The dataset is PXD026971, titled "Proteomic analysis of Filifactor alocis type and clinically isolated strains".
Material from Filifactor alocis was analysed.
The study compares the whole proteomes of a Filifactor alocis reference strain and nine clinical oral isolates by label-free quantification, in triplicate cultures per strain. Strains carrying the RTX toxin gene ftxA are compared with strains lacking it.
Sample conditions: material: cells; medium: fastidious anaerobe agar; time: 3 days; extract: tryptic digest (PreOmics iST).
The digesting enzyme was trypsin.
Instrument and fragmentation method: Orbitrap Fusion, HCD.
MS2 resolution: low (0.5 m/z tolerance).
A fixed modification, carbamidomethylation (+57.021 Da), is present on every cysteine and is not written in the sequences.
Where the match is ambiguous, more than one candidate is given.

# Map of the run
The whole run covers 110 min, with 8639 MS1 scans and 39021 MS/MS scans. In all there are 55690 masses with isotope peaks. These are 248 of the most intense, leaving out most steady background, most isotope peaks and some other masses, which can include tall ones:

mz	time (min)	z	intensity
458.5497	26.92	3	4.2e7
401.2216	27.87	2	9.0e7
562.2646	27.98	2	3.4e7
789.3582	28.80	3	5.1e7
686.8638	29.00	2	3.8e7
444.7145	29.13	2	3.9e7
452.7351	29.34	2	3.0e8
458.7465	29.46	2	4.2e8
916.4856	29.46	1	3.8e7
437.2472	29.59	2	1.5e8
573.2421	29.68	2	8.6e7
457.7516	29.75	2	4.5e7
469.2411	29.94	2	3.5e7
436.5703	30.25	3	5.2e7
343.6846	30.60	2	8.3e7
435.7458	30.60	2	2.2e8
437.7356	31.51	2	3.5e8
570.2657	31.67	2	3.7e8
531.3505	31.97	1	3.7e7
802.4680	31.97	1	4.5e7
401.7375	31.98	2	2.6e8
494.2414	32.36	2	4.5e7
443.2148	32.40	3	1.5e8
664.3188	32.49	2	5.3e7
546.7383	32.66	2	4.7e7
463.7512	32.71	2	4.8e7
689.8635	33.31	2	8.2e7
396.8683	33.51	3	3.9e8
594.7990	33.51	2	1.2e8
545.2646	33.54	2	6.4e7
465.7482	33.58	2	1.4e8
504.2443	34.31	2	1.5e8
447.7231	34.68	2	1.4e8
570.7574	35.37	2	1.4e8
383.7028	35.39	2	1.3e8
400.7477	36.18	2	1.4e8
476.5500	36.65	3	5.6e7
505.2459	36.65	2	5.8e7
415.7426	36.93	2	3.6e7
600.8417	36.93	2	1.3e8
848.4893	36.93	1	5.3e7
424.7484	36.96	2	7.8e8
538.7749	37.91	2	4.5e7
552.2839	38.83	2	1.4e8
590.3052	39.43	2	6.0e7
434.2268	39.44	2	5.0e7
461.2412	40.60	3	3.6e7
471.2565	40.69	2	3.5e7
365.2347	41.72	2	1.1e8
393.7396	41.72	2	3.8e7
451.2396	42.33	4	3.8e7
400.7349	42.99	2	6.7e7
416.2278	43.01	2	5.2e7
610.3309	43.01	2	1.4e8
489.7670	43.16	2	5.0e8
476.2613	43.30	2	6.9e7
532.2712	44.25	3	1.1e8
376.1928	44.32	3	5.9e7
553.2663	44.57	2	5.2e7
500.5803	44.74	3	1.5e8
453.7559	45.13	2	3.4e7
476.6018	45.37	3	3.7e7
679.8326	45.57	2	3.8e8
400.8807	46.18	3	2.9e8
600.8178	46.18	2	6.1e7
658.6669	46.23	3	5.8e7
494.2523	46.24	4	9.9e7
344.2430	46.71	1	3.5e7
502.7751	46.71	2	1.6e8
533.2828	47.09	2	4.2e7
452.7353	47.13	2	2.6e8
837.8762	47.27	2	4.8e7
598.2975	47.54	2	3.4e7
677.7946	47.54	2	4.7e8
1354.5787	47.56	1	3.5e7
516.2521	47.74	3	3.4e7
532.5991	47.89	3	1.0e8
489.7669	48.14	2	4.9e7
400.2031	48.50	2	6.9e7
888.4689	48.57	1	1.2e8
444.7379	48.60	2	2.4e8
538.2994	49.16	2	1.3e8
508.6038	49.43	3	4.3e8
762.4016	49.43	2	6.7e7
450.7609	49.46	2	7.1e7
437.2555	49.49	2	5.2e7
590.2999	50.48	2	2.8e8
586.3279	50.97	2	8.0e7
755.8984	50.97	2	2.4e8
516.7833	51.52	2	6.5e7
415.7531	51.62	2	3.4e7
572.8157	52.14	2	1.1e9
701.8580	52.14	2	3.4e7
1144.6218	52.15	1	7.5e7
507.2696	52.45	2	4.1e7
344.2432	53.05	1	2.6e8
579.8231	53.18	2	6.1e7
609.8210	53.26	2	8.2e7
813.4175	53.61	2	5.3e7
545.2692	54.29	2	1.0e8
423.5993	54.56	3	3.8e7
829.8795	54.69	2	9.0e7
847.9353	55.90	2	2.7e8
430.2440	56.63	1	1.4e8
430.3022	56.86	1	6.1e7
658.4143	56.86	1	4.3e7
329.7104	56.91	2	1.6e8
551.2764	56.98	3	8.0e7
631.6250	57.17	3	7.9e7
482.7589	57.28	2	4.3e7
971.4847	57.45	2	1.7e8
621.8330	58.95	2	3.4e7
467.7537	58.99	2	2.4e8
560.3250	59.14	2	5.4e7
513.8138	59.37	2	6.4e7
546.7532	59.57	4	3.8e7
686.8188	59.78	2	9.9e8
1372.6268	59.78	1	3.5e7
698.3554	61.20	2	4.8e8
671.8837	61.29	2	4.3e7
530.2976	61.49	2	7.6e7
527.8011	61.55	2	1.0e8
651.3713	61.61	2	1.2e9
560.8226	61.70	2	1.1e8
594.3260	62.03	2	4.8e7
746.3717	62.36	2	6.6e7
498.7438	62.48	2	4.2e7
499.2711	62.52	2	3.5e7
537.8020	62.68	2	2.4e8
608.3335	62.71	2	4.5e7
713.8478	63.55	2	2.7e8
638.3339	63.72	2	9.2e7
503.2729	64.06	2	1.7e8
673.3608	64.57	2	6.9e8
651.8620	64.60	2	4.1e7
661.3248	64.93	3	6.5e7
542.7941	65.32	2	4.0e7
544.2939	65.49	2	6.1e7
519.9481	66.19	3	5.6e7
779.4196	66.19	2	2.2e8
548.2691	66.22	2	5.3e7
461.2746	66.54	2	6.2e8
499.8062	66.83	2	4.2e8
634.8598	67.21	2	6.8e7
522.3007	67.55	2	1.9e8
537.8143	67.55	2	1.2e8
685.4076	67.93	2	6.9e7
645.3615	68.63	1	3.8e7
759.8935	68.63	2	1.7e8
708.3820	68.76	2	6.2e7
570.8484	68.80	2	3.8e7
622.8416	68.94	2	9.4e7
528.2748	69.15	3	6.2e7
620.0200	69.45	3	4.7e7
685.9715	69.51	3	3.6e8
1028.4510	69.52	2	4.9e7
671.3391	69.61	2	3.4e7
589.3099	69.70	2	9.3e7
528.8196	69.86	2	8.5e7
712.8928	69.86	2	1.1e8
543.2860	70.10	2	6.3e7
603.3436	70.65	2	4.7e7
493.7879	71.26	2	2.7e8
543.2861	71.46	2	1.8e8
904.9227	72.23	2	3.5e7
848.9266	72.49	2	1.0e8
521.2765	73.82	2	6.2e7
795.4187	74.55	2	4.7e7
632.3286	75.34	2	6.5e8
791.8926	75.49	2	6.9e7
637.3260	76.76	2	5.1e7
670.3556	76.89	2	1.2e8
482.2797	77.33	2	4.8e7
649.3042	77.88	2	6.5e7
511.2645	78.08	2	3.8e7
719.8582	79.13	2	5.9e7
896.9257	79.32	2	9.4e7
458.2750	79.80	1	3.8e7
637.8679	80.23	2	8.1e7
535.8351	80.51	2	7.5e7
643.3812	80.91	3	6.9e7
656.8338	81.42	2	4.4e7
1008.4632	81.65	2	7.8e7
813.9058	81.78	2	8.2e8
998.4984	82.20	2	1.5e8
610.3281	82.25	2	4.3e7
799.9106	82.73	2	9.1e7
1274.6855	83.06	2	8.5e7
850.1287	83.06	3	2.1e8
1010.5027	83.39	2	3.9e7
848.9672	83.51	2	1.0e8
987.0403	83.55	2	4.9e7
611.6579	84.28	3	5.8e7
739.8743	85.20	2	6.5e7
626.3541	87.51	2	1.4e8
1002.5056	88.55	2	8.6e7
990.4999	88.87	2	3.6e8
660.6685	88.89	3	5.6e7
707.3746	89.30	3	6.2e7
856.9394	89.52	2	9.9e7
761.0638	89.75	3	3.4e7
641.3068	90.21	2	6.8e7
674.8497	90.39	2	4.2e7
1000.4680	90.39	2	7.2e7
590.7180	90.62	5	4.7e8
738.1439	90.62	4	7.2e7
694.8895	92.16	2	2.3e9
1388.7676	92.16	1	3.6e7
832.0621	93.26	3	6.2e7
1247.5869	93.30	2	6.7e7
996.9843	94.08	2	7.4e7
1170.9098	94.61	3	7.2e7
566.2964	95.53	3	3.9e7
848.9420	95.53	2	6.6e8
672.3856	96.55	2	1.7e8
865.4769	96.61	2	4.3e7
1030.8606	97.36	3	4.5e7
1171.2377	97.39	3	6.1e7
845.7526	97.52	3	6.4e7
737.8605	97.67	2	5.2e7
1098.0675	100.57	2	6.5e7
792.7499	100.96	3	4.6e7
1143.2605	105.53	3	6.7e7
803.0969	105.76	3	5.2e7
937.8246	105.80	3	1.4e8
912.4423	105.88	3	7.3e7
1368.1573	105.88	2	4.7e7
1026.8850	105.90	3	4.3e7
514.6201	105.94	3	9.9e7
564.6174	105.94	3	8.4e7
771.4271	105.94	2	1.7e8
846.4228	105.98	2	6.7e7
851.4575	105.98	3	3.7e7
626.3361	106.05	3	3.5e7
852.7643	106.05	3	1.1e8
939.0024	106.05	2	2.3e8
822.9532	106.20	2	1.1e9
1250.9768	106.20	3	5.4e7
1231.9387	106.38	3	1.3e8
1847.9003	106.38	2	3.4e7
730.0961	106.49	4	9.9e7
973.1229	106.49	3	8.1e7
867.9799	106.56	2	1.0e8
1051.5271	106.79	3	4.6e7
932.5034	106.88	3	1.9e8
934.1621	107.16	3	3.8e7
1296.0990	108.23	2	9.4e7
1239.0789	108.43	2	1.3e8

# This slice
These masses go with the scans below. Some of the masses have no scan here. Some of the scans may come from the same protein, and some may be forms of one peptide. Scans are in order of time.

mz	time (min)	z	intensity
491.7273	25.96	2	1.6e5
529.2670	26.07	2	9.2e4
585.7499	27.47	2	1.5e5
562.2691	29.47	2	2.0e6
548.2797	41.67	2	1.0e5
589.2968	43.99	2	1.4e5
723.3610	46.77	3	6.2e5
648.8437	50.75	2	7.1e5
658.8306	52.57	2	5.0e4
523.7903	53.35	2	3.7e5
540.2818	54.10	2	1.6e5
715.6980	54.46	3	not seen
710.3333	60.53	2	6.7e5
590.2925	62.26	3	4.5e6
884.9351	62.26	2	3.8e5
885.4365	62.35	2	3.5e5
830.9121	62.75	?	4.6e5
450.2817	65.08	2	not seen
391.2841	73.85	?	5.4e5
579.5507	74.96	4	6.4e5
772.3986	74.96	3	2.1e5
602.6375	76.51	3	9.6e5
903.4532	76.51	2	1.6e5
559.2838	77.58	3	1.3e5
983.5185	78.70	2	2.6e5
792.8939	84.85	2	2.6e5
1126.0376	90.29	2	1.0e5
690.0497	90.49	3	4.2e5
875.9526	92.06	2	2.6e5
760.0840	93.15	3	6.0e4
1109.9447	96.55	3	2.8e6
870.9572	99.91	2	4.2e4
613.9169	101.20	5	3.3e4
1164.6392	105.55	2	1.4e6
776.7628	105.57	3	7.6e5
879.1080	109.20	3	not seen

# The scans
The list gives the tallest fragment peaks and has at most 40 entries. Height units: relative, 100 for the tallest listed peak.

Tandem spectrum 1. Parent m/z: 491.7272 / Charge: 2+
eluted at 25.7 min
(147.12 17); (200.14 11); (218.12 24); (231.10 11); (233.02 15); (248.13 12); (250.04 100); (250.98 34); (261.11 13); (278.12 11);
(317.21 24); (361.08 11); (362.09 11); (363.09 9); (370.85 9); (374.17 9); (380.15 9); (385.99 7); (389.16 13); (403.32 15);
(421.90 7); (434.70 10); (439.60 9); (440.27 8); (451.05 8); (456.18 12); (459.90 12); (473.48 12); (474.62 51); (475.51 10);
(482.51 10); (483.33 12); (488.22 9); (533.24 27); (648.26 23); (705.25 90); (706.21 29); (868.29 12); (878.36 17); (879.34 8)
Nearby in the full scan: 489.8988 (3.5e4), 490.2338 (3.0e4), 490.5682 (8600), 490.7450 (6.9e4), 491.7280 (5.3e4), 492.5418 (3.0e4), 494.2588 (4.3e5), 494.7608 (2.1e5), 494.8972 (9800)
Interpretation: NYGDTDVAK (prob. 0.98)
From: Type I restriction enzyme endonuclease subunit (hsdR, D6GQR3)
Peak identities: 250.04 (a2), 705.25 (y7), 706.21 (y7 iso1), 533.24 (y5), 218.12 (y2), 317.21 (y3), 648.26 (y6), 147.12 (y1), 261.11 (b2-NH3), 868.29 (y8), 278.12 (b2), 200.14 (y2-H2O), 434.70 (y8^2)

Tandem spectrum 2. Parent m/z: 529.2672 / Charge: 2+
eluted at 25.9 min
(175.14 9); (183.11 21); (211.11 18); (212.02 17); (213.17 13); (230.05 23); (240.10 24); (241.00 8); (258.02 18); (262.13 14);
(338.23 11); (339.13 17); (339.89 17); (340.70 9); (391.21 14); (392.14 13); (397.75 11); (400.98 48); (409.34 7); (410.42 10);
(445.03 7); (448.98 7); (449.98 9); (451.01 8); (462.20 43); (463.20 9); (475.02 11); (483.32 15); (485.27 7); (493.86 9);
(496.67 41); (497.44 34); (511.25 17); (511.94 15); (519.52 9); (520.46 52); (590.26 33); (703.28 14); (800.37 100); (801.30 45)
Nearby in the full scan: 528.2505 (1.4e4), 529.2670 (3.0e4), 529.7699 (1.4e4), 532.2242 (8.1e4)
Interpretation: QEPLQAESR (prob. 0.99)
From: Type I restriction enzyme endonuclease subunit (hsdR, D6GQR3)
Peak identities: 800.37 (y7), 520.46 (precursor-H2O^2), 400.98 (y7^2), 801.30 (y7 iso1), 462.20 (y4), 590.26 (y5), 240.10 (b2-H2O), 230.05 (a2), 258.02 (b2), 262.13 (y2), 703.28 (y6), 391.21 (y3), 175.14 (y1), 463.20 (y4 iso1), 445.03 (y4-NH3)

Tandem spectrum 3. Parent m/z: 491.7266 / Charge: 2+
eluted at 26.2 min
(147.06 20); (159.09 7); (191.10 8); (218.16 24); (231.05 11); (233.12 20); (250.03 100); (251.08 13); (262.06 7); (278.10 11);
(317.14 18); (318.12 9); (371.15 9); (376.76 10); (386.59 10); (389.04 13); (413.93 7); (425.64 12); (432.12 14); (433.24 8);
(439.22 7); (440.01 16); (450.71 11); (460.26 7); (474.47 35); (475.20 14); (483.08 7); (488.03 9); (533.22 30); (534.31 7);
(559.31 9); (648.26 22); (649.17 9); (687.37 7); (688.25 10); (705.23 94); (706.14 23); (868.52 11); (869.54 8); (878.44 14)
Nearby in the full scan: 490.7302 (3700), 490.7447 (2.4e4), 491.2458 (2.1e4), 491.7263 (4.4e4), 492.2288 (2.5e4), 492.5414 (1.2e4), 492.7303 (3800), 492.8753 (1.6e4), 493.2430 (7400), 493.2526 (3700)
The same precursor as scan 1 and at about the same time. The peaks in common include that scan's b2, y1, y2, y3, y5, y6 and y7.
Interpretation: NYGDTDVAK (prob. 0.99)
From: Type I restriction enzyme endonuclease subunit (hsdR, D6GQR3)
Peak identities: 250.03 (a2), 705.23 (y7), 533.22 (y5), 218.16 (y2), 706.14 (y7 iso1), 648.26 (y6), 147.06 (y1), 317.14 (y3), 432.12 (y4 or b4-H2O), 278.10 (b2), 688.25 (y7-NH3), 687.37 (y7-H2O), 534.31 (y5 iso1)

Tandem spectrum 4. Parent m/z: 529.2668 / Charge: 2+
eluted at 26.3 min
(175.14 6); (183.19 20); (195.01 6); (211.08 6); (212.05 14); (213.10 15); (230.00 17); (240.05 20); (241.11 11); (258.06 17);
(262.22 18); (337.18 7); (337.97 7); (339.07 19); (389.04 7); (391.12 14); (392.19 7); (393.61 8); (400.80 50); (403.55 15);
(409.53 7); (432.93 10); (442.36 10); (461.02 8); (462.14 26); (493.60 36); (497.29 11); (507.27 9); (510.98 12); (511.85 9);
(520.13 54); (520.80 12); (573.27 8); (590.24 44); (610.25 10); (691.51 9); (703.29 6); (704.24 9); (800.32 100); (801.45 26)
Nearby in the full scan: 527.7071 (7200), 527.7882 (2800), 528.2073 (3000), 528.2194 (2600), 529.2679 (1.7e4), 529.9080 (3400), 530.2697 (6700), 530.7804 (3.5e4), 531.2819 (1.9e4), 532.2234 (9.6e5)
The same precursor as scan 2 and at about the same time. Recurring here: that scan's y1, y2, y3, y4, y5, y6, y7 and y7^2.
Interpretation: QEPLQAESR (prob. 0.99)
From: Type I restriction enzyme endonuclease subunit (hsdR, D6GQR3)
Peak identities: 800.32 (y7), 520.13 (precursor-H2O^2), 400.80 (y7^2), 590.24 (y5), 462.14 (y4), 801.45 (y7 iso1), 240.05 (b2-H2O), 262.22 (y2), 258.06 (b2), 230.00 (a2), 391.12 (y3), 573.27 (y5-NH3), 337.97 (b3-NH3), 337.18 (b3-H2O), 175.14 (y1), 703.29 (y6)

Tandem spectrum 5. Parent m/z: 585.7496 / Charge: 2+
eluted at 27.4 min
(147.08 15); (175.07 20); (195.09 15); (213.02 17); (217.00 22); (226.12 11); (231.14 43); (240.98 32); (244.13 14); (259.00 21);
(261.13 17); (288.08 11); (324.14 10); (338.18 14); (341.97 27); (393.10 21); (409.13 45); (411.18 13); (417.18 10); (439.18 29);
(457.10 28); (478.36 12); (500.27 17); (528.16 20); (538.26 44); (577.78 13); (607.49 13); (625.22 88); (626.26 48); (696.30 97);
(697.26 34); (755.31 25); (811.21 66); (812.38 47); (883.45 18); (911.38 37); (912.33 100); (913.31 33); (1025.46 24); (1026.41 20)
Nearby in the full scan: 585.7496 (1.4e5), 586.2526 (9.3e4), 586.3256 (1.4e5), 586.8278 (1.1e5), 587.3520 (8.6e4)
Interpretation: EETDASEAYR (prob. 0.99)
From: Type I restriction enzyme endonuclease subunit (hsdR, D6GQR3)
Peak identities: 912.33 (y8), 696.30 (y6), 625.22 (y5), 811.21 (y7), 626.26 (y5 iso1), 409.13 (y3), 538.26 (y4), 231.14 (a2), 697.26 (y6 iso1), 913.31 (y8 iso1), 240.98 (b2-H2O), 457.10 (b4-H2O), 341.97 (b3-H2O), 259.00 (b2), 528.16 (b5-H2O), 175.07 (y1), 338.18 (y2)

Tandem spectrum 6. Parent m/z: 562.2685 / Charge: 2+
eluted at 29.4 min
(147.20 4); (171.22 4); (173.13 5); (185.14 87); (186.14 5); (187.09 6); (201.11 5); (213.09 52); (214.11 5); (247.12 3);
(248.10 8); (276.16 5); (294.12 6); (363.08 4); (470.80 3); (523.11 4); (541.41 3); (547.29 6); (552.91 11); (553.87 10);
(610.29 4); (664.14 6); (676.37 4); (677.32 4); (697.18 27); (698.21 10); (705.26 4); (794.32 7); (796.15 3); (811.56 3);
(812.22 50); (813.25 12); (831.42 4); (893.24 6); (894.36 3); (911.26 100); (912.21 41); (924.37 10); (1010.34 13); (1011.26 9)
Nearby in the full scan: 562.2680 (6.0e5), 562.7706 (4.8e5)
Interpretation: IVVDSSCDTK (prob. 0.99)
From: EDD domain protein, DegV family (HMPREF0389_01624, D6GU34)
Peak identities: 911.26 (y8), 185.14 (a2), 213.09 (b2), 812.22 (y7), 912.21 (y8 iso1), 697.18 (y6), 1010.34 (y9), 813.25 (y7 iso1), 552.91 (precursor-H2O^2), 698.21 (y6 iso1), 1011.26 (y9 iso1), 248.10 (y2), 794.32 (y7-H2O), 294.12 (b3-H2O), 893.24 (y8-H2O), 610.29 (y5), 363.08 (y3), 523.11 (y4)

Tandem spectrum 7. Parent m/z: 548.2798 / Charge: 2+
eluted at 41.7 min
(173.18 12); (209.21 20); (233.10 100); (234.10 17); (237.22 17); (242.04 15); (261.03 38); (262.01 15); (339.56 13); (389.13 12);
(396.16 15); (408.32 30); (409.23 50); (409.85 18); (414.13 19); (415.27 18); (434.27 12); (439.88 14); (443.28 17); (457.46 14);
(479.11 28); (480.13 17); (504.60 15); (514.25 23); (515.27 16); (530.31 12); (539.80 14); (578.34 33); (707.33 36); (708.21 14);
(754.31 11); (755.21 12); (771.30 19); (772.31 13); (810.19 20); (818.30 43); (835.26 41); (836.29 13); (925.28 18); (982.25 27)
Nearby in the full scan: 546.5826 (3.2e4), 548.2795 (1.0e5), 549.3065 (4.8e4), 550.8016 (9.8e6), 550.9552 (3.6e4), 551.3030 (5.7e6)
Interpretation: FLQEVANM(ox)K (prob. 0.99)
From: Type I restriction enzyme endonuclease subunit (hsdR, D6GQR3)
Peak identities: 233.10 (a2), 818.30 (y7-NH3), 835.26 (y7), 261.03 (b2), 707.33 (y6), 578.34 (y5), 408.32 (y3), 479.11 (y4), 708.21 (y6 iso1), 836.29 (y7 iso1), 389.13 (b3)

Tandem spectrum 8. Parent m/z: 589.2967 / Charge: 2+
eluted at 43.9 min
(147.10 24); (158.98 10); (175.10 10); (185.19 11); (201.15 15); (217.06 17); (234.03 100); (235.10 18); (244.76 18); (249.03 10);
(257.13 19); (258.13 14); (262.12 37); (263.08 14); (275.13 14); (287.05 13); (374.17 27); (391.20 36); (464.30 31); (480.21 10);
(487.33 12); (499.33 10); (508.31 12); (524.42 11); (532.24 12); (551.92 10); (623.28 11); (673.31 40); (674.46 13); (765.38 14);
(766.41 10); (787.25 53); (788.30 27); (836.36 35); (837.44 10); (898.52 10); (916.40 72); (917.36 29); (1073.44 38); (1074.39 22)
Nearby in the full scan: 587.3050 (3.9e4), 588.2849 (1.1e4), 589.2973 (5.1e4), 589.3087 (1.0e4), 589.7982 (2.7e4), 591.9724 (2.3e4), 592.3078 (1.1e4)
Interpretation: NFENGELVQK (prob. 0.99)
From: Type I restriction enzyme endonuclease subunit (hsdR, D6GQR3)
Peak identities: 234.03 (a2), 916.40 (y8), 787.25 (y7), 673.31 (y6), 262.12 (b2), 391.20 (b3), 917.36 (y8 iso1), 788.30 (y7 iso1), 374.17 (y3), 147.10 (y1), 257.13 (y2-H2O), 275.13 (y2), 674.46 (y6 iso1), 487.33 (y4), 532.24 (y9^2)

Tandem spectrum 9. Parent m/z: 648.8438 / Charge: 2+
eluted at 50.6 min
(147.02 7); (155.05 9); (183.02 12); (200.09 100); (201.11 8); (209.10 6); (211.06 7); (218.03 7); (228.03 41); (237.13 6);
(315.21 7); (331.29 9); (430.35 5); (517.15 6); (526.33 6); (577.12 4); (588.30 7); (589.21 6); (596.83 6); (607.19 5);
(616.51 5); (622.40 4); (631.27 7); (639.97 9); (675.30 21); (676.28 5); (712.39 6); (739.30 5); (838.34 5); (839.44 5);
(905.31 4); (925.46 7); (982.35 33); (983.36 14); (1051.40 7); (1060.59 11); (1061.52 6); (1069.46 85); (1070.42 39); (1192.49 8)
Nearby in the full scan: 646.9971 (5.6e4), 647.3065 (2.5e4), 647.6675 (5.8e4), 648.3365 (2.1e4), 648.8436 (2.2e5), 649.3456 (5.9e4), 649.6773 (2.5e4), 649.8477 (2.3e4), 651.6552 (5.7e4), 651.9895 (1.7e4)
Interpretation: NLSGSYSSAVLAK (prob. 0.99)
From: EDD domain protein, DegV family (HMPREF0389_01624, D6GU34)
Peak identities: 200.09 (a2), 1069.46 (y11), 228.03 (b2), 1070.42 (y11 iso1), 982.35 (y10), 675.30 (y7), 983.36 (y10 iso1), 639.97 (precursor-H2O^2), 331.29 (y3), 925.46 (y9), 147.02 (y1), 218.03 (y2), 211.06 (b2-NH3), 588.30 (y6), 315.21 (b3), 526.33 (y11-H2O^2), 838.34 (y8), 676.28 (y7 iso1), 430.35 (y4)

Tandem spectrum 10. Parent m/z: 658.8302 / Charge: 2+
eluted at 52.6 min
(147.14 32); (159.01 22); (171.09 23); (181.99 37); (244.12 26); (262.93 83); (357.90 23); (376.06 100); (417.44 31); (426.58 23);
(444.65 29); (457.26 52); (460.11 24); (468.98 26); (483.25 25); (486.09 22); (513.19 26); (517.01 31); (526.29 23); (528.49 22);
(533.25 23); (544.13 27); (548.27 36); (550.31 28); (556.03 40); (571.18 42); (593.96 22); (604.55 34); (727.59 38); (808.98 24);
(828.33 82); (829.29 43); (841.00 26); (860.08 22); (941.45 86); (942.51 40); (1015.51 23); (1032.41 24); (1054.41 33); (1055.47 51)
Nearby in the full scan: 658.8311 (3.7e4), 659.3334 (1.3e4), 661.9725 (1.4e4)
Interpretation: DM(ox)LLEQNPNVK (prob. 0.99)
From: EDD domain protein, DegV family (HMPREF0389_01624, D6GU34)
Peak identities: 376.06 (b3), 941.45 (y8), 262.93 (b2), 828.33 (y7), 457.26 (y4), 829.29 (y7 iso1), 571.18 (y5), 942.51 (y8 iso1), 1054.41 (y9), 147.14 (y1), 357.90 (b3-H2O), 860.08 (b7)

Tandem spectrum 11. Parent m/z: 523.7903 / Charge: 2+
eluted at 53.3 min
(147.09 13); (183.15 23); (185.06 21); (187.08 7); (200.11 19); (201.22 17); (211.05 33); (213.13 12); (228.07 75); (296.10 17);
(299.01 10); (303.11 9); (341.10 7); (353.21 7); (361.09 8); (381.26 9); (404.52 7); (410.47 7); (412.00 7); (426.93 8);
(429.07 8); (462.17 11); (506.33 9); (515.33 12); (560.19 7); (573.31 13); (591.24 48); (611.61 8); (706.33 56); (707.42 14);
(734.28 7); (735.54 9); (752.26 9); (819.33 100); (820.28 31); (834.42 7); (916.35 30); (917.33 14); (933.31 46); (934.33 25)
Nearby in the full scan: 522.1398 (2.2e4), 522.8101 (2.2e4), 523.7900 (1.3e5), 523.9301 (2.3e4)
Interpretation: LNLDETTLK (prob. 0.99)
From: Type I restriction enzyme endonuclease subunit (hsdR, D6GQR3)
Peak identities: 819.33 (y7), 228.07 (b2), 706.33 (y6), 591.24 (y5), 933.31 (y8), 211.05 (b2-NH3), 820.28 (y7 iso1), 916.35 (y8-NH3), 934.33 (y8 iso1), 200.11 (a2), 296.10 (y5^2), 917.33 (y8-NH3 iso1), 707.42 (y6 iso1), 147.09 (y1), 573.31 (y5-H2O), 462.17 (y4), 361.09 (y3), 341.10 (b3)

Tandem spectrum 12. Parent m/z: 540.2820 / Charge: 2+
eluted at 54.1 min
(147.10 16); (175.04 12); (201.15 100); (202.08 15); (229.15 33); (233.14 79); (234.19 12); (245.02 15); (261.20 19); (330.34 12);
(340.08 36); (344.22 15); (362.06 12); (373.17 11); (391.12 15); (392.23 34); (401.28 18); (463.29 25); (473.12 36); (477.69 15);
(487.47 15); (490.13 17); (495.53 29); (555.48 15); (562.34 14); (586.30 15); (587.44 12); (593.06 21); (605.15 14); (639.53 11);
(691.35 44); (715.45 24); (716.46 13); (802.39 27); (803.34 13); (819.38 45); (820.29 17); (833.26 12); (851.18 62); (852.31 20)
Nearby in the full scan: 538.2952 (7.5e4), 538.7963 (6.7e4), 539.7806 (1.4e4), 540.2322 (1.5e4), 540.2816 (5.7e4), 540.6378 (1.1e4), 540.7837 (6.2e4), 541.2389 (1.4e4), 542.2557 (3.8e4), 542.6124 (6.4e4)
Against scan 7, this peptide measures about 16.00 Da lighter. Recurring here: scan 7's b2. Shifted by that mass: scan 7's y3 to 392.23, y4 to 463.29, y5 to 562.34, y6 to 691.35, y7 to 819.38.
Interpretation: FLQEVANMK (prob. 0.99)
From: Type I restriction enzyme endonuclease subunit (hsdR, D6GQR3)
Peak identities: 233.14 (a2), 819.38 (y7), 691.35 (y6), 392.23 (y3), 802.39 (b7), 463.29 (y4), 261.20 (b2), 820.29 (y7 iso1), 147.10 (y1), 562.34 (y5), 803.34 (b7 iso1)

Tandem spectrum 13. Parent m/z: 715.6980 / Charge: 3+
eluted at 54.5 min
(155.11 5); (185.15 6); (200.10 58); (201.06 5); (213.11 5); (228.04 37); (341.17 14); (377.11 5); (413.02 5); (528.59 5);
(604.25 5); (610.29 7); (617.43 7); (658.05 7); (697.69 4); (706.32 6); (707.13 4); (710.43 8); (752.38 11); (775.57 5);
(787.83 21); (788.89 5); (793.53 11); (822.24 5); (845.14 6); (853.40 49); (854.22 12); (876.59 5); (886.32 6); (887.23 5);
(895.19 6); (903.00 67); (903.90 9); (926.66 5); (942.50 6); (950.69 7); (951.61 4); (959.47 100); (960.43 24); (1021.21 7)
Interpretation: NIIVMADEAHRGQYGLTEK (prob. 0.99)
From: Type I restriction enzyme endonuclease subunit (hsdR, D6GQR3)
Peak identities: 959.47 (y17^2), 903.00 (y16^2), 200.10 (a2), 853.40 (y15^2), 228.04 (b2), 787.83 (y14^2), 341.17 (b3), 752.38 (y13^2), 710.43 (y6), 886.32 (b8), 377.11 (y3)

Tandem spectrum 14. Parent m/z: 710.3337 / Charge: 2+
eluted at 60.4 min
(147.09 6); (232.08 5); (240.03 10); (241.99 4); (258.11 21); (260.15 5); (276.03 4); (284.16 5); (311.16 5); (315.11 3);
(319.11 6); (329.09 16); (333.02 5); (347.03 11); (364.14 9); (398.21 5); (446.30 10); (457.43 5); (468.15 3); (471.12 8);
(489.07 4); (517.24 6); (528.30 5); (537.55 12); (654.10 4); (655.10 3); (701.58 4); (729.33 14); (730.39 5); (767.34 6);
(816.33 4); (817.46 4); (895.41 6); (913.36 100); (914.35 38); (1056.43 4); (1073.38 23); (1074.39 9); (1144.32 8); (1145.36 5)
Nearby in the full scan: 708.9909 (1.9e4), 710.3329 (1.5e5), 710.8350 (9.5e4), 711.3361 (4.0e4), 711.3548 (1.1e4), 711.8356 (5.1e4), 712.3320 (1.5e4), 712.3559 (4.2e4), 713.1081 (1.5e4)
Interpretation: SSTACPSPDAWLK (prob. 0.99)
From: EDD domain protein, DegV family (HMPREF0389_01624, D6GU34)
Peak identities: 913.36 (y8), 914.35 (y8 iso1), 1073.38 (y9), 258.11 (b3-H2O), 329.09 (b4-H2O), 729.33 (y6), 537.55 (y9^2), 347.03 (b4), 446.30 (y3), 1074.39 (y9 iso1), 1144.32 (y10), 517.24 (y4), 895.41 (y8-H2O), 319.11 (a4), 730.39 (y6 iso1), 1145.36 (y10 iso1), 260.15 (y2), 528.30 (y9-H2O^2), 816.33 (y7), 1056.43 (y9-NH3), 489.07 (b5-H2O), 276.03 (b3)

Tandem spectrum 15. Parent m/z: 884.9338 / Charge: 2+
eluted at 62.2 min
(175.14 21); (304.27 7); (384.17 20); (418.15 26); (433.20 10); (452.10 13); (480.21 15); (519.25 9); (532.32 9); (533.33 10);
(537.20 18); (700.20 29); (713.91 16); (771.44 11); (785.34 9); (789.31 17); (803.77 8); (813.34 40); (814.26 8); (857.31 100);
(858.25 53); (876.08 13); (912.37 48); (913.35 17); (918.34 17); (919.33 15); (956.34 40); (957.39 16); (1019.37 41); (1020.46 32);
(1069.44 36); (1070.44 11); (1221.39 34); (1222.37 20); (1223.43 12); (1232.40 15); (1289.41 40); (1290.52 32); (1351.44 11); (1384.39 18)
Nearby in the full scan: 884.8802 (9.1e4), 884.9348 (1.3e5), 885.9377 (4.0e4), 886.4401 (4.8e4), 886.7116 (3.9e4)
Interpretation: LNDHGYIVPGLGDAGDR (prob. 0.99)
From: Uracil phosphoribosyltransferase (upp, D6GS77)
Peak identities: 857.31 (y9), 858.25 (y9 iso1), 912.37 (b8), 813.34 (b7), 956.34 (y10), 1289.41 (y13), 1069.44 (y11), 1290.52 (y13 iso1), 700.20 (b6), 418.15 (y4), 175.14 (y1), 537.20 (b5), 913.35 (b8 iso1), 713.91 (y14^2), 957.39 (y10 iso1), 480.21 (b4), 1232.40 (y12), 452.10 (a4), 876.08 (precursor-H2O^2), 1351.44 (b13), 1070.44 (y11 iso1), 771.44 (y15^2), 533.33 (y5), 785.34 (a7), 519.25 (b5-H2O), 814.26 (b7 iso1)

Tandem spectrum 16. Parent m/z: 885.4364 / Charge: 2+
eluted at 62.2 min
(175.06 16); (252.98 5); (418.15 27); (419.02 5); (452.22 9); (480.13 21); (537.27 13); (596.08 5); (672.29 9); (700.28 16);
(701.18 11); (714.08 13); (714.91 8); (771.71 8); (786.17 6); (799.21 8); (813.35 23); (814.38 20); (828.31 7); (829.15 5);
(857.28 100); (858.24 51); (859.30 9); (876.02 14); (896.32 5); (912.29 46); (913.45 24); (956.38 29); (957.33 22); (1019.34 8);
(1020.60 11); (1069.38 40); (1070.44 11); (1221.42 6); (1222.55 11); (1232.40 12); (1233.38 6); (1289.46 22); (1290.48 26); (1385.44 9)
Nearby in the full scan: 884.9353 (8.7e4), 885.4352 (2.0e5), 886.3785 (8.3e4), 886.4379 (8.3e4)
Interpretation: LNDHGYIVPGLGDAGDR via the M+1 peak (prob. 0.99)
From: Uracil phosphoribosyltransferase (upp, D6GS77)
Peak identities: 857.28 (y9), 858.24 (y9 iso1), 912.29 (b8), 1069.38 (y11), 956.38 (y10), 418.15 (y4), 913.45 (b8 iso1), 813.35 (b7), 1289.46 (y13), 957.33 (y10 iso1), 480.13 (b4), 175.06 (y1), 700.28 (b6), 876.02 (precursor-H2O^2), 714.08 (y14^2), 537.27 (b5), 1232.40 (y12), 1070.44 (y11 iso1), 672.29 (a6), 452.22 (a4), 771.71 (y15^2), 828.31 (y16^2), 1233.38 (y12 iso1), 419.02 (y4 iso1)

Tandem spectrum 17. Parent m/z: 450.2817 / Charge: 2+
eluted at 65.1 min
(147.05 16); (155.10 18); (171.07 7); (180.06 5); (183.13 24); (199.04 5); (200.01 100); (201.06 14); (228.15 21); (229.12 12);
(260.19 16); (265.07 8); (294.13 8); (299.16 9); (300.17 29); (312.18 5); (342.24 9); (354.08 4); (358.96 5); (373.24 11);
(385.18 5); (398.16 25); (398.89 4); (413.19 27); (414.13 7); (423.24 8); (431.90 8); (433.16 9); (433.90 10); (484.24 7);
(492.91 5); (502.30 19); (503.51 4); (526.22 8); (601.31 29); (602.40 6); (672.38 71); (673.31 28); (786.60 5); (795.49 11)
Interpretation: NLAVELLK (prob. 0.99)
From: Type I restriction enzyme endonuclease subunit (hsdR, D6GQR3)
Peak identities: 200.01 (a2), 672.38 (y6), 601.31 (y5), 673.31 (y6 iso1), 398.16 (b4), 228.15 (b2), 502.30 (y4), 260.19 (y2), 147.05 (y1), 373.24 (y3), 299.16 (b3), 484.24 (y4-H2O), 602.40 (y5 iso1)

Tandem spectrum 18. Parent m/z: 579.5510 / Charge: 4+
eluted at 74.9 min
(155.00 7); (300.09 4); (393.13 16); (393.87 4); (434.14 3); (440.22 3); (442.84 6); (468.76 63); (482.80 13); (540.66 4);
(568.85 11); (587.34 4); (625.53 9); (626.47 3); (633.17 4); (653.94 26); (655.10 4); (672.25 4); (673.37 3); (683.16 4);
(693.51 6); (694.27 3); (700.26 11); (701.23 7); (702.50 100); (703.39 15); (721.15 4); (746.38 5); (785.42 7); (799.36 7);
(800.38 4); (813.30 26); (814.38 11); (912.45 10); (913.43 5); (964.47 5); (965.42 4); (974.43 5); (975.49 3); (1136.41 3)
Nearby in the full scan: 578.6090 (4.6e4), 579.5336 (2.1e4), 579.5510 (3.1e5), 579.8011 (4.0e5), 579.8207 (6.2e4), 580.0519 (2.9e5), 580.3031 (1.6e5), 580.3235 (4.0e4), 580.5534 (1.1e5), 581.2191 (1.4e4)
Against scan 15, this peptide measures about 546.32 Da heavier. Shared peaks include that scan's b6, b7 and b8. Moved by the same mass: scan 15's y4 to 964.47 (y9 here).
Interpretation: LNDHGYIVPGLGDAGDRIFGTK (prob. 0.90)
From: Uracil phosphoribosyltransferase (upp, D6GS77)
Peak identities: 702.50 (y14^2), 468.76 (y14^3), 653.94 (y13^2), 813.30 (b7), 482.80 (y9^2), 814.38 (b7 iso1), 700.26 (b6), 568.85 (y11^2), 912.45 (b8), 625.53 (y12^2), 799.36 (y16-H2O^2), 693.51 (y14-H2O^2), 913.43 (b8 iso1), 964.47 (y9), 683.16 (b6-NH3), 672.25 (a6), 1136.41 (y11), 434.14 (y4-H2O)

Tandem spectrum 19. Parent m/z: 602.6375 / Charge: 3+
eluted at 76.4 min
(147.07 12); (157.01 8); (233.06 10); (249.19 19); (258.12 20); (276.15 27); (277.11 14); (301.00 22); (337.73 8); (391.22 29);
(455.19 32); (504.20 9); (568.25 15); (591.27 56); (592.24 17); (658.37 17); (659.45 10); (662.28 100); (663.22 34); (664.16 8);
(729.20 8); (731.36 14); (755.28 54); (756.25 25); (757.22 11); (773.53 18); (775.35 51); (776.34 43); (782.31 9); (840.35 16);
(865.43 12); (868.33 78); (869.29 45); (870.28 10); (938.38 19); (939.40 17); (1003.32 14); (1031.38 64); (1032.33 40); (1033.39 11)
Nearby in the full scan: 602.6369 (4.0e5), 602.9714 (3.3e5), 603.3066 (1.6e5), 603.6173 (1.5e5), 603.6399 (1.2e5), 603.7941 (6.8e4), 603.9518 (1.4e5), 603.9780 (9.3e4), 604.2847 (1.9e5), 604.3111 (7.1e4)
Interpretation: YHPEIDIYLASIDEK (prob. 0.99)
From: Uracil phosphoribosyltransferase (upp, D6GS77)
Peak identities: 662.28 (y6), 868.33 (b7), 1031.38 (b8), 591.27 (y5), 755.28 (b6), 775.35 (y7), 869.29 (b7 iso1), 1032.33 (b8 iso1), 663.22 (y6 iso1), 391.22 (y3), 276.15 (y2), 756.25 (b6 iso1), 301.00 (b2), 258.12 (y2-H2O), 938.38 (y8), 592.24 (y5 iso1), 147.07 (y1), 504.20 (y4)

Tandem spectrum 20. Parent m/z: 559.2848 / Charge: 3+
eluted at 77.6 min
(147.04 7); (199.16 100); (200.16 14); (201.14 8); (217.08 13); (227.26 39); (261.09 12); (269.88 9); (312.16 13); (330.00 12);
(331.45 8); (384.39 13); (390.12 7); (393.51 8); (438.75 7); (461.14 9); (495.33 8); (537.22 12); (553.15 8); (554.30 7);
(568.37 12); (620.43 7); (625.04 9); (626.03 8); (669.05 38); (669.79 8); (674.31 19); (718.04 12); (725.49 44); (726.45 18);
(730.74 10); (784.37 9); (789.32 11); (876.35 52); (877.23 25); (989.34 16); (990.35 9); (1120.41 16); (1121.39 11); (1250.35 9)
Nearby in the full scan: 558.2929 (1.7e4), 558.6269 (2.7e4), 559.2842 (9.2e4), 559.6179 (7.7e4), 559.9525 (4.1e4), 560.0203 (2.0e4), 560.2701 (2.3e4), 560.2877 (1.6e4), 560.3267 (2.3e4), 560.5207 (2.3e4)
Interpretation: LILSEMISDHFEGGK (prob. 0.99)
From: EDD domain protein, DegV family (HMPREF0389_01624, D6GU34)
Peak identities: 199.16 (a2), 876.35 (y8), 725.49 (y13^2), 227.26 (b2), 669.05 (y12^2), 877.23 (y8 iso1), 674.31 (y6), 989.34 (y9), 1120.41 (y10), 312.16 (a3), 261.09 (y3), 537.22 (y5), 1121.39 (y10 iso1), 789.32 (y7), 625.04 (y11^2), 990.35 (y9 iso1), 495.33 (y9^2), 553.15 (precursor-H2O^3), 147.04 (y1), 438.75 (y8^2), 390.12 (y4)

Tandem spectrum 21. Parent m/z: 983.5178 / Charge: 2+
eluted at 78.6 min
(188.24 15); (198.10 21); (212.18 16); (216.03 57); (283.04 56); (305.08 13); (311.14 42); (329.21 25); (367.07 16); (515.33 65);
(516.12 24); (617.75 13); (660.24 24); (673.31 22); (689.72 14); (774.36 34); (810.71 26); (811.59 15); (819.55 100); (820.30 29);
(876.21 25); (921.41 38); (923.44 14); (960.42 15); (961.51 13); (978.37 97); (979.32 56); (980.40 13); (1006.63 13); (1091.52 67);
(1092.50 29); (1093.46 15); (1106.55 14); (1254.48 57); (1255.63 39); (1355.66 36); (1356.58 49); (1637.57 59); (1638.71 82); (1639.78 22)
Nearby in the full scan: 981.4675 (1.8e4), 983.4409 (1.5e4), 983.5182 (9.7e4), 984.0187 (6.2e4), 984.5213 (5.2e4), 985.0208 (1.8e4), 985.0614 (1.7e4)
Interpretation: NTLPNATYIGFTGTPISAK (prob. 0.99)
From: Type I restriction enzyme endonuclease subunit (hsdR, D6GQR3)
Peak identities: 819.55 (y16^2), 978.37 (y10), 1091.52 (y11), 515.33 (y5), 1254.48 (y12), 216.03 (b2), 979.32 (y10 iso1), 311.14 (b3-H2O), 1255.63 (y12 iso1), 921.41 (y9), 1355.66 (y13), 774.36 (y8), 1092.50 (y11 iso1), 329.21 (b3), 876.21 (y17^2), 673.31 (y7), 198.10 (b2-H2O), 960.42 (y10-H2O or a9), 305.08 (y3)

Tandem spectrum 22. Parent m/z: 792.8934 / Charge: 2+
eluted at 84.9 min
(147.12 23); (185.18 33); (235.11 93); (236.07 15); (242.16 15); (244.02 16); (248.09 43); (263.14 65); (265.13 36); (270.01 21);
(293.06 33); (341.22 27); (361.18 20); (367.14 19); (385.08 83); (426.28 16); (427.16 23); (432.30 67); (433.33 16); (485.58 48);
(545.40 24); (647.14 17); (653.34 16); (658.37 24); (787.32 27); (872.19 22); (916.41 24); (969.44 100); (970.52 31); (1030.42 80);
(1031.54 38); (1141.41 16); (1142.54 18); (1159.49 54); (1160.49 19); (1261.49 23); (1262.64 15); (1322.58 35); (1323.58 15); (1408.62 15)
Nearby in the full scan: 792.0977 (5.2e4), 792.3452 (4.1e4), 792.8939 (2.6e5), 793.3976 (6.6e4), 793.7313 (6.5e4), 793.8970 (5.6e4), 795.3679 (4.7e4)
Interpretation: DFYENEELIAITK (prob. 0.99)
From: Type I restriction enzyme endonuclease subunit (hsdR, D6GQR3)
Peak identities: 235.11 (a2), 1030.42 (y9), 432.30 (y4), 263.14 (b2), 1159.49 (y10), 248.09 (y2), 1031.54 (y9 iso1), 1322.58 (y11), 787.32 (y7), 916.41 (y8), 545.40 (y5), 658.37 (y6), 147.12 (y1), 361.18 (y3), 1160.49 (y10 iso1), 1142.54 (y10-NH3), 433.33 (y4 iso1), 1141.41 (y10-H2O), 426.28 (b3), 1323.58 (y11 iso1)

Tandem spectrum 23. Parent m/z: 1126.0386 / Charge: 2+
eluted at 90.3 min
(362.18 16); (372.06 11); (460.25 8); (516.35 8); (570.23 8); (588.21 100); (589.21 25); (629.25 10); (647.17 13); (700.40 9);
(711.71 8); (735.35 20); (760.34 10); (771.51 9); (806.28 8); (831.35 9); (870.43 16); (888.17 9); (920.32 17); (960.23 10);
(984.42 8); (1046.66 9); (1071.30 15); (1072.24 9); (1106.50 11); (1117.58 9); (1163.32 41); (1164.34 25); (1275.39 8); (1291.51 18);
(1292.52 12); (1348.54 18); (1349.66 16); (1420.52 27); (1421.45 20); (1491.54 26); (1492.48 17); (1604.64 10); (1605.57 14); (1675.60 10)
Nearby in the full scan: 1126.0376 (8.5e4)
Interpretation: LEEGFALAEQGWNAFPESGAK (prob. 0.99)
From: Uncharacterized protein (HMPREF0389_01323, D6GT85)
Peak identities: 588.21 (y6), 1163.32 (y11), 1420.52 (y13), 1491.54 (y14), 589.21 (y6 iso1), 1164.34 (y11 iso1), 735.35 (y7), 1421.45 (y13 iso1), 1291.51 (y12), 1492.48 (y14 iso1), 920.32 (y9), 362.18 (y4), 1071.30 (b10-NH3), 647.17 (b6), 1292.52 (y12 iso1), 1106.50 (y10), 372.06 (b3), 760.34 (b7), 1675.60 (y16), 960.23 (b9), 1604.64 (y15), 629.25 (b6-H2O), 1072.24 (b10-NH3 iso1), 831.35 (b8), 806.28 (y8), 570.23 (y6-H2O)

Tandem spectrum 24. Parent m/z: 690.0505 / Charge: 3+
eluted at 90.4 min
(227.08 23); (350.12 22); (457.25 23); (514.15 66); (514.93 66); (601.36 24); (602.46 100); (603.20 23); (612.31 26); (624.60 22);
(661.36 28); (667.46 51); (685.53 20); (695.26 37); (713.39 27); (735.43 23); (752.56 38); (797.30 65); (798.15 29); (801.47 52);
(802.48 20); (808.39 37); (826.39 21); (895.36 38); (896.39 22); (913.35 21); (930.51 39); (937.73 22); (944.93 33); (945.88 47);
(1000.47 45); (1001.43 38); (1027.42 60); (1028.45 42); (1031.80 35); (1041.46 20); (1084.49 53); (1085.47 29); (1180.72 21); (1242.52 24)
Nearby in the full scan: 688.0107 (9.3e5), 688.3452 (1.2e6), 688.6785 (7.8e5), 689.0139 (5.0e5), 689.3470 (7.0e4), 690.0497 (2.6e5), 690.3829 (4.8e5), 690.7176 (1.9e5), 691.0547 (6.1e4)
Interpretation: IHVFDTLSAGPEISLLVEK (prob. 0.99)
From: EDD domain protein, DegV family (HMPREF0389_01624, D6GU34)
Peak identities: 514.15 (y9^2), 1027.42 (y9), 1084.49 (y10), 801.47 (y7), 1028.45 (y9 iso1), 930.51 (y8), 895.36 (b8-H2O), 695.26 (b6-H2O), 808.39 (b7-H2O), 1085.47 (y10 iso1), 713.39 (b6), 612.31 (b5), 1242.52 (y12), 601.36 (y5), 457.25 (b8^2), 896.39 (b8-H2O iso1), 350.12 (b3), 826.39 (b7), 913.35 (b8), 802.48 (y7 iso1), 1041.46 (b10)

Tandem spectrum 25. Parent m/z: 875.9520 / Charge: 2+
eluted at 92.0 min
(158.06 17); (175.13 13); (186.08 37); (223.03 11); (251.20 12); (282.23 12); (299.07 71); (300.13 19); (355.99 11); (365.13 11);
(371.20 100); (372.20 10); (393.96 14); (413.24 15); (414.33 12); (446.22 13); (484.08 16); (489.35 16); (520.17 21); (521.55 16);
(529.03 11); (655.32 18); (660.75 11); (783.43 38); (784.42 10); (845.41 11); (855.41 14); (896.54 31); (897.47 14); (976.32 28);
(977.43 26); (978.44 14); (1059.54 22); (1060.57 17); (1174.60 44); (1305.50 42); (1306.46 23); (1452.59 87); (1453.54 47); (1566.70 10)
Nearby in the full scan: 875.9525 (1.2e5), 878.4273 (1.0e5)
Interpretation: NAIFMDYLQNGIPVR (prob. 0.99)
From: Type I restriction enzyme endonuclease subunit (hsdR, D6GQR3)
Peak identities: 371.20 (y3), 1452.59 (y12), 299.07 (b3), 1453.54 (y12 iso1), 1174.60 (y10), 1305.50 (y11), 783.43 (y7), 186.08 (b2), 896.54 (y8), 1306.46 (y11 iso1), 1059.54 (y9), 655.32 (y6), 158.06 (a2 or y1-NH3), 1060.57 (y9 iso1), 897.47 (y8 iso1), 855.41 (b7), 175.13 (y1), 446.22 (b4), 282.23 (b3-NH3), 372.20 (y3 iso1), 784.42 (y7 iso1)

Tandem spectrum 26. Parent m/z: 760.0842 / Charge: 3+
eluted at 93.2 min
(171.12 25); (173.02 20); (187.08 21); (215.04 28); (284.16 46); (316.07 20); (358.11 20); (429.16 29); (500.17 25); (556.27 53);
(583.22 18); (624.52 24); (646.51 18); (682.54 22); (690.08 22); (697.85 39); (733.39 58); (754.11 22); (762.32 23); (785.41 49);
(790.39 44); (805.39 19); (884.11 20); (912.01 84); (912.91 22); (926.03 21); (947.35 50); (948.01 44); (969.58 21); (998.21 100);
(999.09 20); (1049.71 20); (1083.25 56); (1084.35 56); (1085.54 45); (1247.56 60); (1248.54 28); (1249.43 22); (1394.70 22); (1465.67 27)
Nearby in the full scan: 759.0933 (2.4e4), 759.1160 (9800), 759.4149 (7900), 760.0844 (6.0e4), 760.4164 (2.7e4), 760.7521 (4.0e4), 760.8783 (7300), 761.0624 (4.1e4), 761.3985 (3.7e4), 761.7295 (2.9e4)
Interpretation: LGLTADELAFYDALTKPQAIK (prob. 0.99)
From: Type I restriction enzyme endonuclease subunit (hsdR, D6GQR3)
Peak identities: 998.21 (y18^2), 912.01 (y16^2), 1247.56 (y11), 733.39 (y13^2), 1083.25 (y20^2), 556.27 (y5), 947.35 (y17^2), 785.41 (y7), 284.16 (b3), 790.39 (y14^2), 697.85 (y12^2), 1248.54 (y11 iso1), 1465.67 (y13), 171.12 (b2), 624.52 (y11^2), 1394.70 (y12), 754.11 (precursor-H2O^3), 969.58 (y9), 646.51 (b12-H2O^2)

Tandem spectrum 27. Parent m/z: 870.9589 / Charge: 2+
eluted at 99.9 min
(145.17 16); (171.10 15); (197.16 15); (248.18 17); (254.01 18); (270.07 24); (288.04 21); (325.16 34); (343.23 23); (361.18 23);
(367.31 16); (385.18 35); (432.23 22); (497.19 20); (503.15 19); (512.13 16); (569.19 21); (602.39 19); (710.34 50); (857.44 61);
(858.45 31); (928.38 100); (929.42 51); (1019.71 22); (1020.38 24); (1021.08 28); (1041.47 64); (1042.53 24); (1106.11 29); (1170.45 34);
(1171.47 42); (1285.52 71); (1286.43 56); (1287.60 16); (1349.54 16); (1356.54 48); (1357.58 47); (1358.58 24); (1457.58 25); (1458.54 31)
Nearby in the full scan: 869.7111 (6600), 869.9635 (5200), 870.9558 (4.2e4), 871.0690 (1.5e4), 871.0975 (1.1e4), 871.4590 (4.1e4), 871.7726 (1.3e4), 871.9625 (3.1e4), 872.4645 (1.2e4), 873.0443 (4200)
Relative to scan 26, this peptide measures about 537.33 Da lighter. The peaks in common include that scan's b2. Moved by the same mass: scan 26's y7 to 248.18 (y2 here), y9 to 432.23 (y4 here), y11 to 710.34 (y6 here), y12 to 857.44 (y7 here), y13 to 928.38 (y8 here).
Interpretation: LGLTADELAFYDALTK (prob. 0.99)
From: Type I restriction enzyme endonuclease subunit (hsdR, D6GQR3)
Peak identities: 928.38 (y8), 1285.52 (y11), 1041.47 (y9), 857.44 (y7), 1286.43 (y11 iso1), 929.42 (y8 iso1), 710.34 (y6), 1356.54 (y12), 1357.58 (y12 iso1), 385.18 (b4), 1170.45 (y10), 858.45 (y7 iso1), 1457.58 (y13), 1042.53 (y9 iso1), 343.23 (y3-H2O), 361.18 (y3), 432.23 (y4), 248.18 (y2), 171.10 (b2)

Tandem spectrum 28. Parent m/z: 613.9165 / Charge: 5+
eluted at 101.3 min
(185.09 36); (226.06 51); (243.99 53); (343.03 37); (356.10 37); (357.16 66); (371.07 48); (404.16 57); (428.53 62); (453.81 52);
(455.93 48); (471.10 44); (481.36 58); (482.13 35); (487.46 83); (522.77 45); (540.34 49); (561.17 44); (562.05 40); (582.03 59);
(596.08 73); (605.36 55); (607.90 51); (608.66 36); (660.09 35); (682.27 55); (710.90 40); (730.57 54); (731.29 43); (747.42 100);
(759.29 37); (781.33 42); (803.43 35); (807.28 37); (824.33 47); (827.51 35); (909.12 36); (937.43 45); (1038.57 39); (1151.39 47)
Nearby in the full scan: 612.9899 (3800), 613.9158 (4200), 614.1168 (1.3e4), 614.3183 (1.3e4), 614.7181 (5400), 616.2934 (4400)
Interpretation: no peptide assigned

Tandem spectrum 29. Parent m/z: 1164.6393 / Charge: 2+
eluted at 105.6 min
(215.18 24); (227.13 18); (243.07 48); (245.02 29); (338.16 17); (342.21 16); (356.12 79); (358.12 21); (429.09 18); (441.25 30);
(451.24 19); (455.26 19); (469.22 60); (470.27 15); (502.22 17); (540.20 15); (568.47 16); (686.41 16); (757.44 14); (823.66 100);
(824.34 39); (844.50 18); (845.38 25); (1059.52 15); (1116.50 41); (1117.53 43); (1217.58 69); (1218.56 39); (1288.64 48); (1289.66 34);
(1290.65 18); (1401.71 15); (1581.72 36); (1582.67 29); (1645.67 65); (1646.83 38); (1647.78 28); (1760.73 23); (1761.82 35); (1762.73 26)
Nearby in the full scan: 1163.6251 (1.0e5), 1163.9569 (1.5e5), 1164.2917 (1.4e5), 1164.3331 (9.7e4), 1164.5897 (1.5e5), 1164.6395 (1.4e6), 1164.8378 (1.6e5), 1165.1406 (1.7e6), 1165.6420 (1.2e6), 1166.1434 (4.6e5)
Interpretation: ELLLVDPM(ox)LATGGSASAAIELLK (prob. 0.99)
From: Uracil phosphoribosyltransferase (upp, D6GS77)
Peak identities: 823.66 (y17^2), 356.12 (b3), 1217.58 (y13), 1645.67 (y17), 469.22 (b4), 243.07 (b2), 1288.64 (y14), 1116.50 (y12), 1218.56 (y13 iso1), 1646.83 (y17 iso1), 1289.66 (y14 iso1), 441.25 (a4), 215.18 (a2), 1760.73 (y18), 451.24 (b4-H2O), 844.50 (y8), 338.16 (b3-H2O), 502.22 (y4), 568.47 (b5), 686.41 (y6), 540.20 (a5), 470.27 (b4 iso1), 1401.71 (y15), 1059.52 (y11), 757.44 (y7)

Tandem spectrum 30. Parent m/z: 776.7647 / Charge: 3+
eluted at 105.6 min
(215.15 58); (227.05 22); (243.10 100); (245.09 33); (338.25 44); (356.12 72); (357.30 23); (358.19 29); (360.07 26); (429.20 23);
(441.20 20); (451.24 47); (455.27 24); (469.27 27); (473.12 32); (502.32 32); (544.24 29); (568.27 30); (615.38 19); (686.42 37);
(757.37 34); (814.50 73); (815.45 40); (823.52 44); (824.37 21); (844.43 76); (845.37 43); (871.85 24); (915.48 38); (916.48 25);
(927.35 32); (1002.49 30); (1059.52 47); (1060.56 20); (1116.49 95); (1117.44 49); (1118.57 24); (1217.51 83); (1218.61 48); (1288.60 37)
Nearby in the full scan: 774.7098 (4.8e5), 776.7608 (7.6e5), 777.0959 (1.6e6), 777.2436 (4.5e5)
The same neutral mass as scan 29, at another charge and at about the same time. Shared peaks include that scan's y6, y7, y8, y11, y12, y13, y14 and y17^2.
Interpretation: ELLLVDPM(ox)LATGGSASAAIELLK (prob. 0.99)
From: Uracil phosphoribosyltransferase (upp, D6GS77)
Peak identities: 243.10 (b2), 1116.49 (y12), 1217.51 (y13), 844.43 (y8), 356.12 (b3), 215.15 (a2), 1117.44 (y12 iso1), 1218.61 (y13 iso1), 1059.52 (y11), 451.24 (b4-H2O), 823.52 (y17^2), 845.37 (y8 iso1), 915.48 (y9), 686.42 (y6), 1288.60 (y14), 757.37 (y7), 927.35 (b8), 502.32 (y4), 568.27 (b5), 1002.49 (y10), 469.27 (b4), 916.48 (y9 iso1), 871.85 (y18-H2O^2), 357.30 (b3 iso1), 441.20 (a4), 1060.56 (y11 iso1), 615.38 (y5)

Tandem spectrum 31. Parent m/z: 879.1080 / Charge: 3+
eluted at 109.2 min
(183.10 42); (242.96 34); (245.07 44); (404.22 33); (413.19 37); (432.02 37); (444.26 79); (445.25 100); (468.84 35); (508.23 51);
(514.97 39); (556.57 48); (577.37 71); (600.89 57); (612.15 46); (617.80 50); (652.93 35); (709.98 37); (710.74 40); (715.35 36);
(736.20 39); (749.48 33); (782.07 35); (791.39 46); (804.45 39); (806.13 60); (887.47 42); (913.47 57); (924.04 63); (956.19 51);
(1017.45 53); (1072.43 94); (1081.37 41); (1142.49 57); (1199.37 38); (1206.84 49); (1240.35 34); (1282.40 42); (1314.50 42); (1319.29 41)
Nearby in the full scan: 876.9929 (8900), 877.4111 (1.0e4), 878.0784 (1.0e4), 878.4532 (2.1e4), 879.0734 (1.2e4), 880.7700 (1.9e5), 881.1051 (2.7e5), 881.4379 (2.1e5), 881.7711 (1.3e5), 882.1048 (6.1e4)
Interpretation: unknown

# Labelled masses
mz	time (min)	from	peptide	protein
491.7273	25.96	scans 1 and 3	NYGDTDVAK	hsdR
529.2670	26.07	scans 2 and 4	QEPLQAESR	hsdR
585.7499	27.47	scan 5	EETDASEAYR	hsdR
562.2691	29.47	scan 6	IVVDSSCDTK	EDD domain protein, DegV family (D6GU34)
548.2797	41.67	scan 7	FLQEVANM(ox)K	hsdR
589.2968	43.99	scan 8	NFENGELVQK	hsdR
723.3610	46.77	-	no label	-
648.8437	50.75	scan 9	NLSGSYSSAVLAK	EDD domain protein, DegV family (D6GU34)
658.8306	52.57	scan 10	DM(ox)LLEQNPNVK	EDD domain protein, DegV family (D6GU34)
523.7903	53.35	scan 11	LNLDETTLK	hsdR
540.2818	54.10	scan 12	FLQEVANMK	hsdR
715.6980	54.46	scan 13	NIIVMADEAHRGQYGLTEK	hsdR
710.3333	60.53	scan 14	SSTACPSPDAWLK	EDD domain protein, DegV family (D6GU34)
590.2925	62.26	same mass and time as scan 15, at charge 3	LNDHGYIVPGLGDAGDR	upp
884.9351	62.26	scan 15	LNDHGYIVPGLGDAGDR	upp
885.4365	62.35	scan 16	LNDHGYIVPGLGDAGDR via the M+1 peak	upp
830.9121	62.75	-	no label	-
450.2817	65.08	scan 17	NLAVELLK	hsdR
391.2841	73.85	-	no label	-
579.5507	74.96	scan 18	LNDHGYIVPGLGDAGDRIFGTK	upp
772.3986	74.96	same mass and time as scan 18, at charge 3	LNDHGYIVPGLGDAGDRIFGTK	upp
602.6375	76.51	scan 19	YHPEIDIYLASIDEK	upp
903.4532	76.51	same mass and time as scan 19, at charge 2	YHPEIDIYLASIDEK	upp
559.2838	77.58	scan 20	LILSEMISDHFEGGK	EDD domain protein, DegV family (D6GU34)
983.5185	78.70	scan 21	NTLPNATYIGFTGTPISAK	hsdR
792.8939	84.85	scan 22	DFYENEELIAITK	hsdR
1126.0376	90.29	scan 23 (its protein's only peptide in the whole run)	LEEGFALAEQGWNAFPESGAK	Uncharacterized protein (D6GT85) (rests on one peptide)
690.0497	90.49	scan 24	IHVFDTLSAGPEISLLVEK	EDD domain protein, DegV family (D6GU34)
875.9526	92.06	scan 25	NAIFMDYLQNGIPVR	hsdR
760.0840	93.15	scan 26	LGLTADELAFYDALTKPQAIK	hsdR
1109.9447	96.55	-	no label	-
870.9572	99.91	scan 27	LGLTADELAFYDALTK	hsdR
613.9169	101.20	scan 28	no label	-
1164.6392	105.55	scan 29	ELLLVDPM(ox)LATGGSASAAIELLK	upp
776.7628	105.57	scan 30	ELLLVDPM(ox)LATGGSASAAIELLK	upp
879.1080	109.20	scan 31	no label	-

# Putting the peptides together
- Scans 1, 2, 3, 4, 5, 7, 8, 11, 12, 13, 17, 21, 22, 25, 26 and 27: 13 peptides of Type I restriction enzyme endonuclease subunit (hsdR, D6GQR3). These scans cover residues 69-93, 156-165, 339-347, 382-400, 425-443, 481-489, 691-699, 843-851, 854-861 and 924-957 of its 1047 residues.
- Scans 6, 9, 10, 14, 20 and 24: 6 peptides of EDD domain protein, DegV family (HMPREF0389_01624, D6GU34). These scans cover residues 6-15, 61-73, 89-131 and 214-228 of its 281 residues.
- Scans 15, 16, 18, 19, 29 and 30: 4 peptides of Uracil phosphoribosyltransferase (upp, D6GS77). These scans cover residues 128-150 and 175-211 of its 211 residues.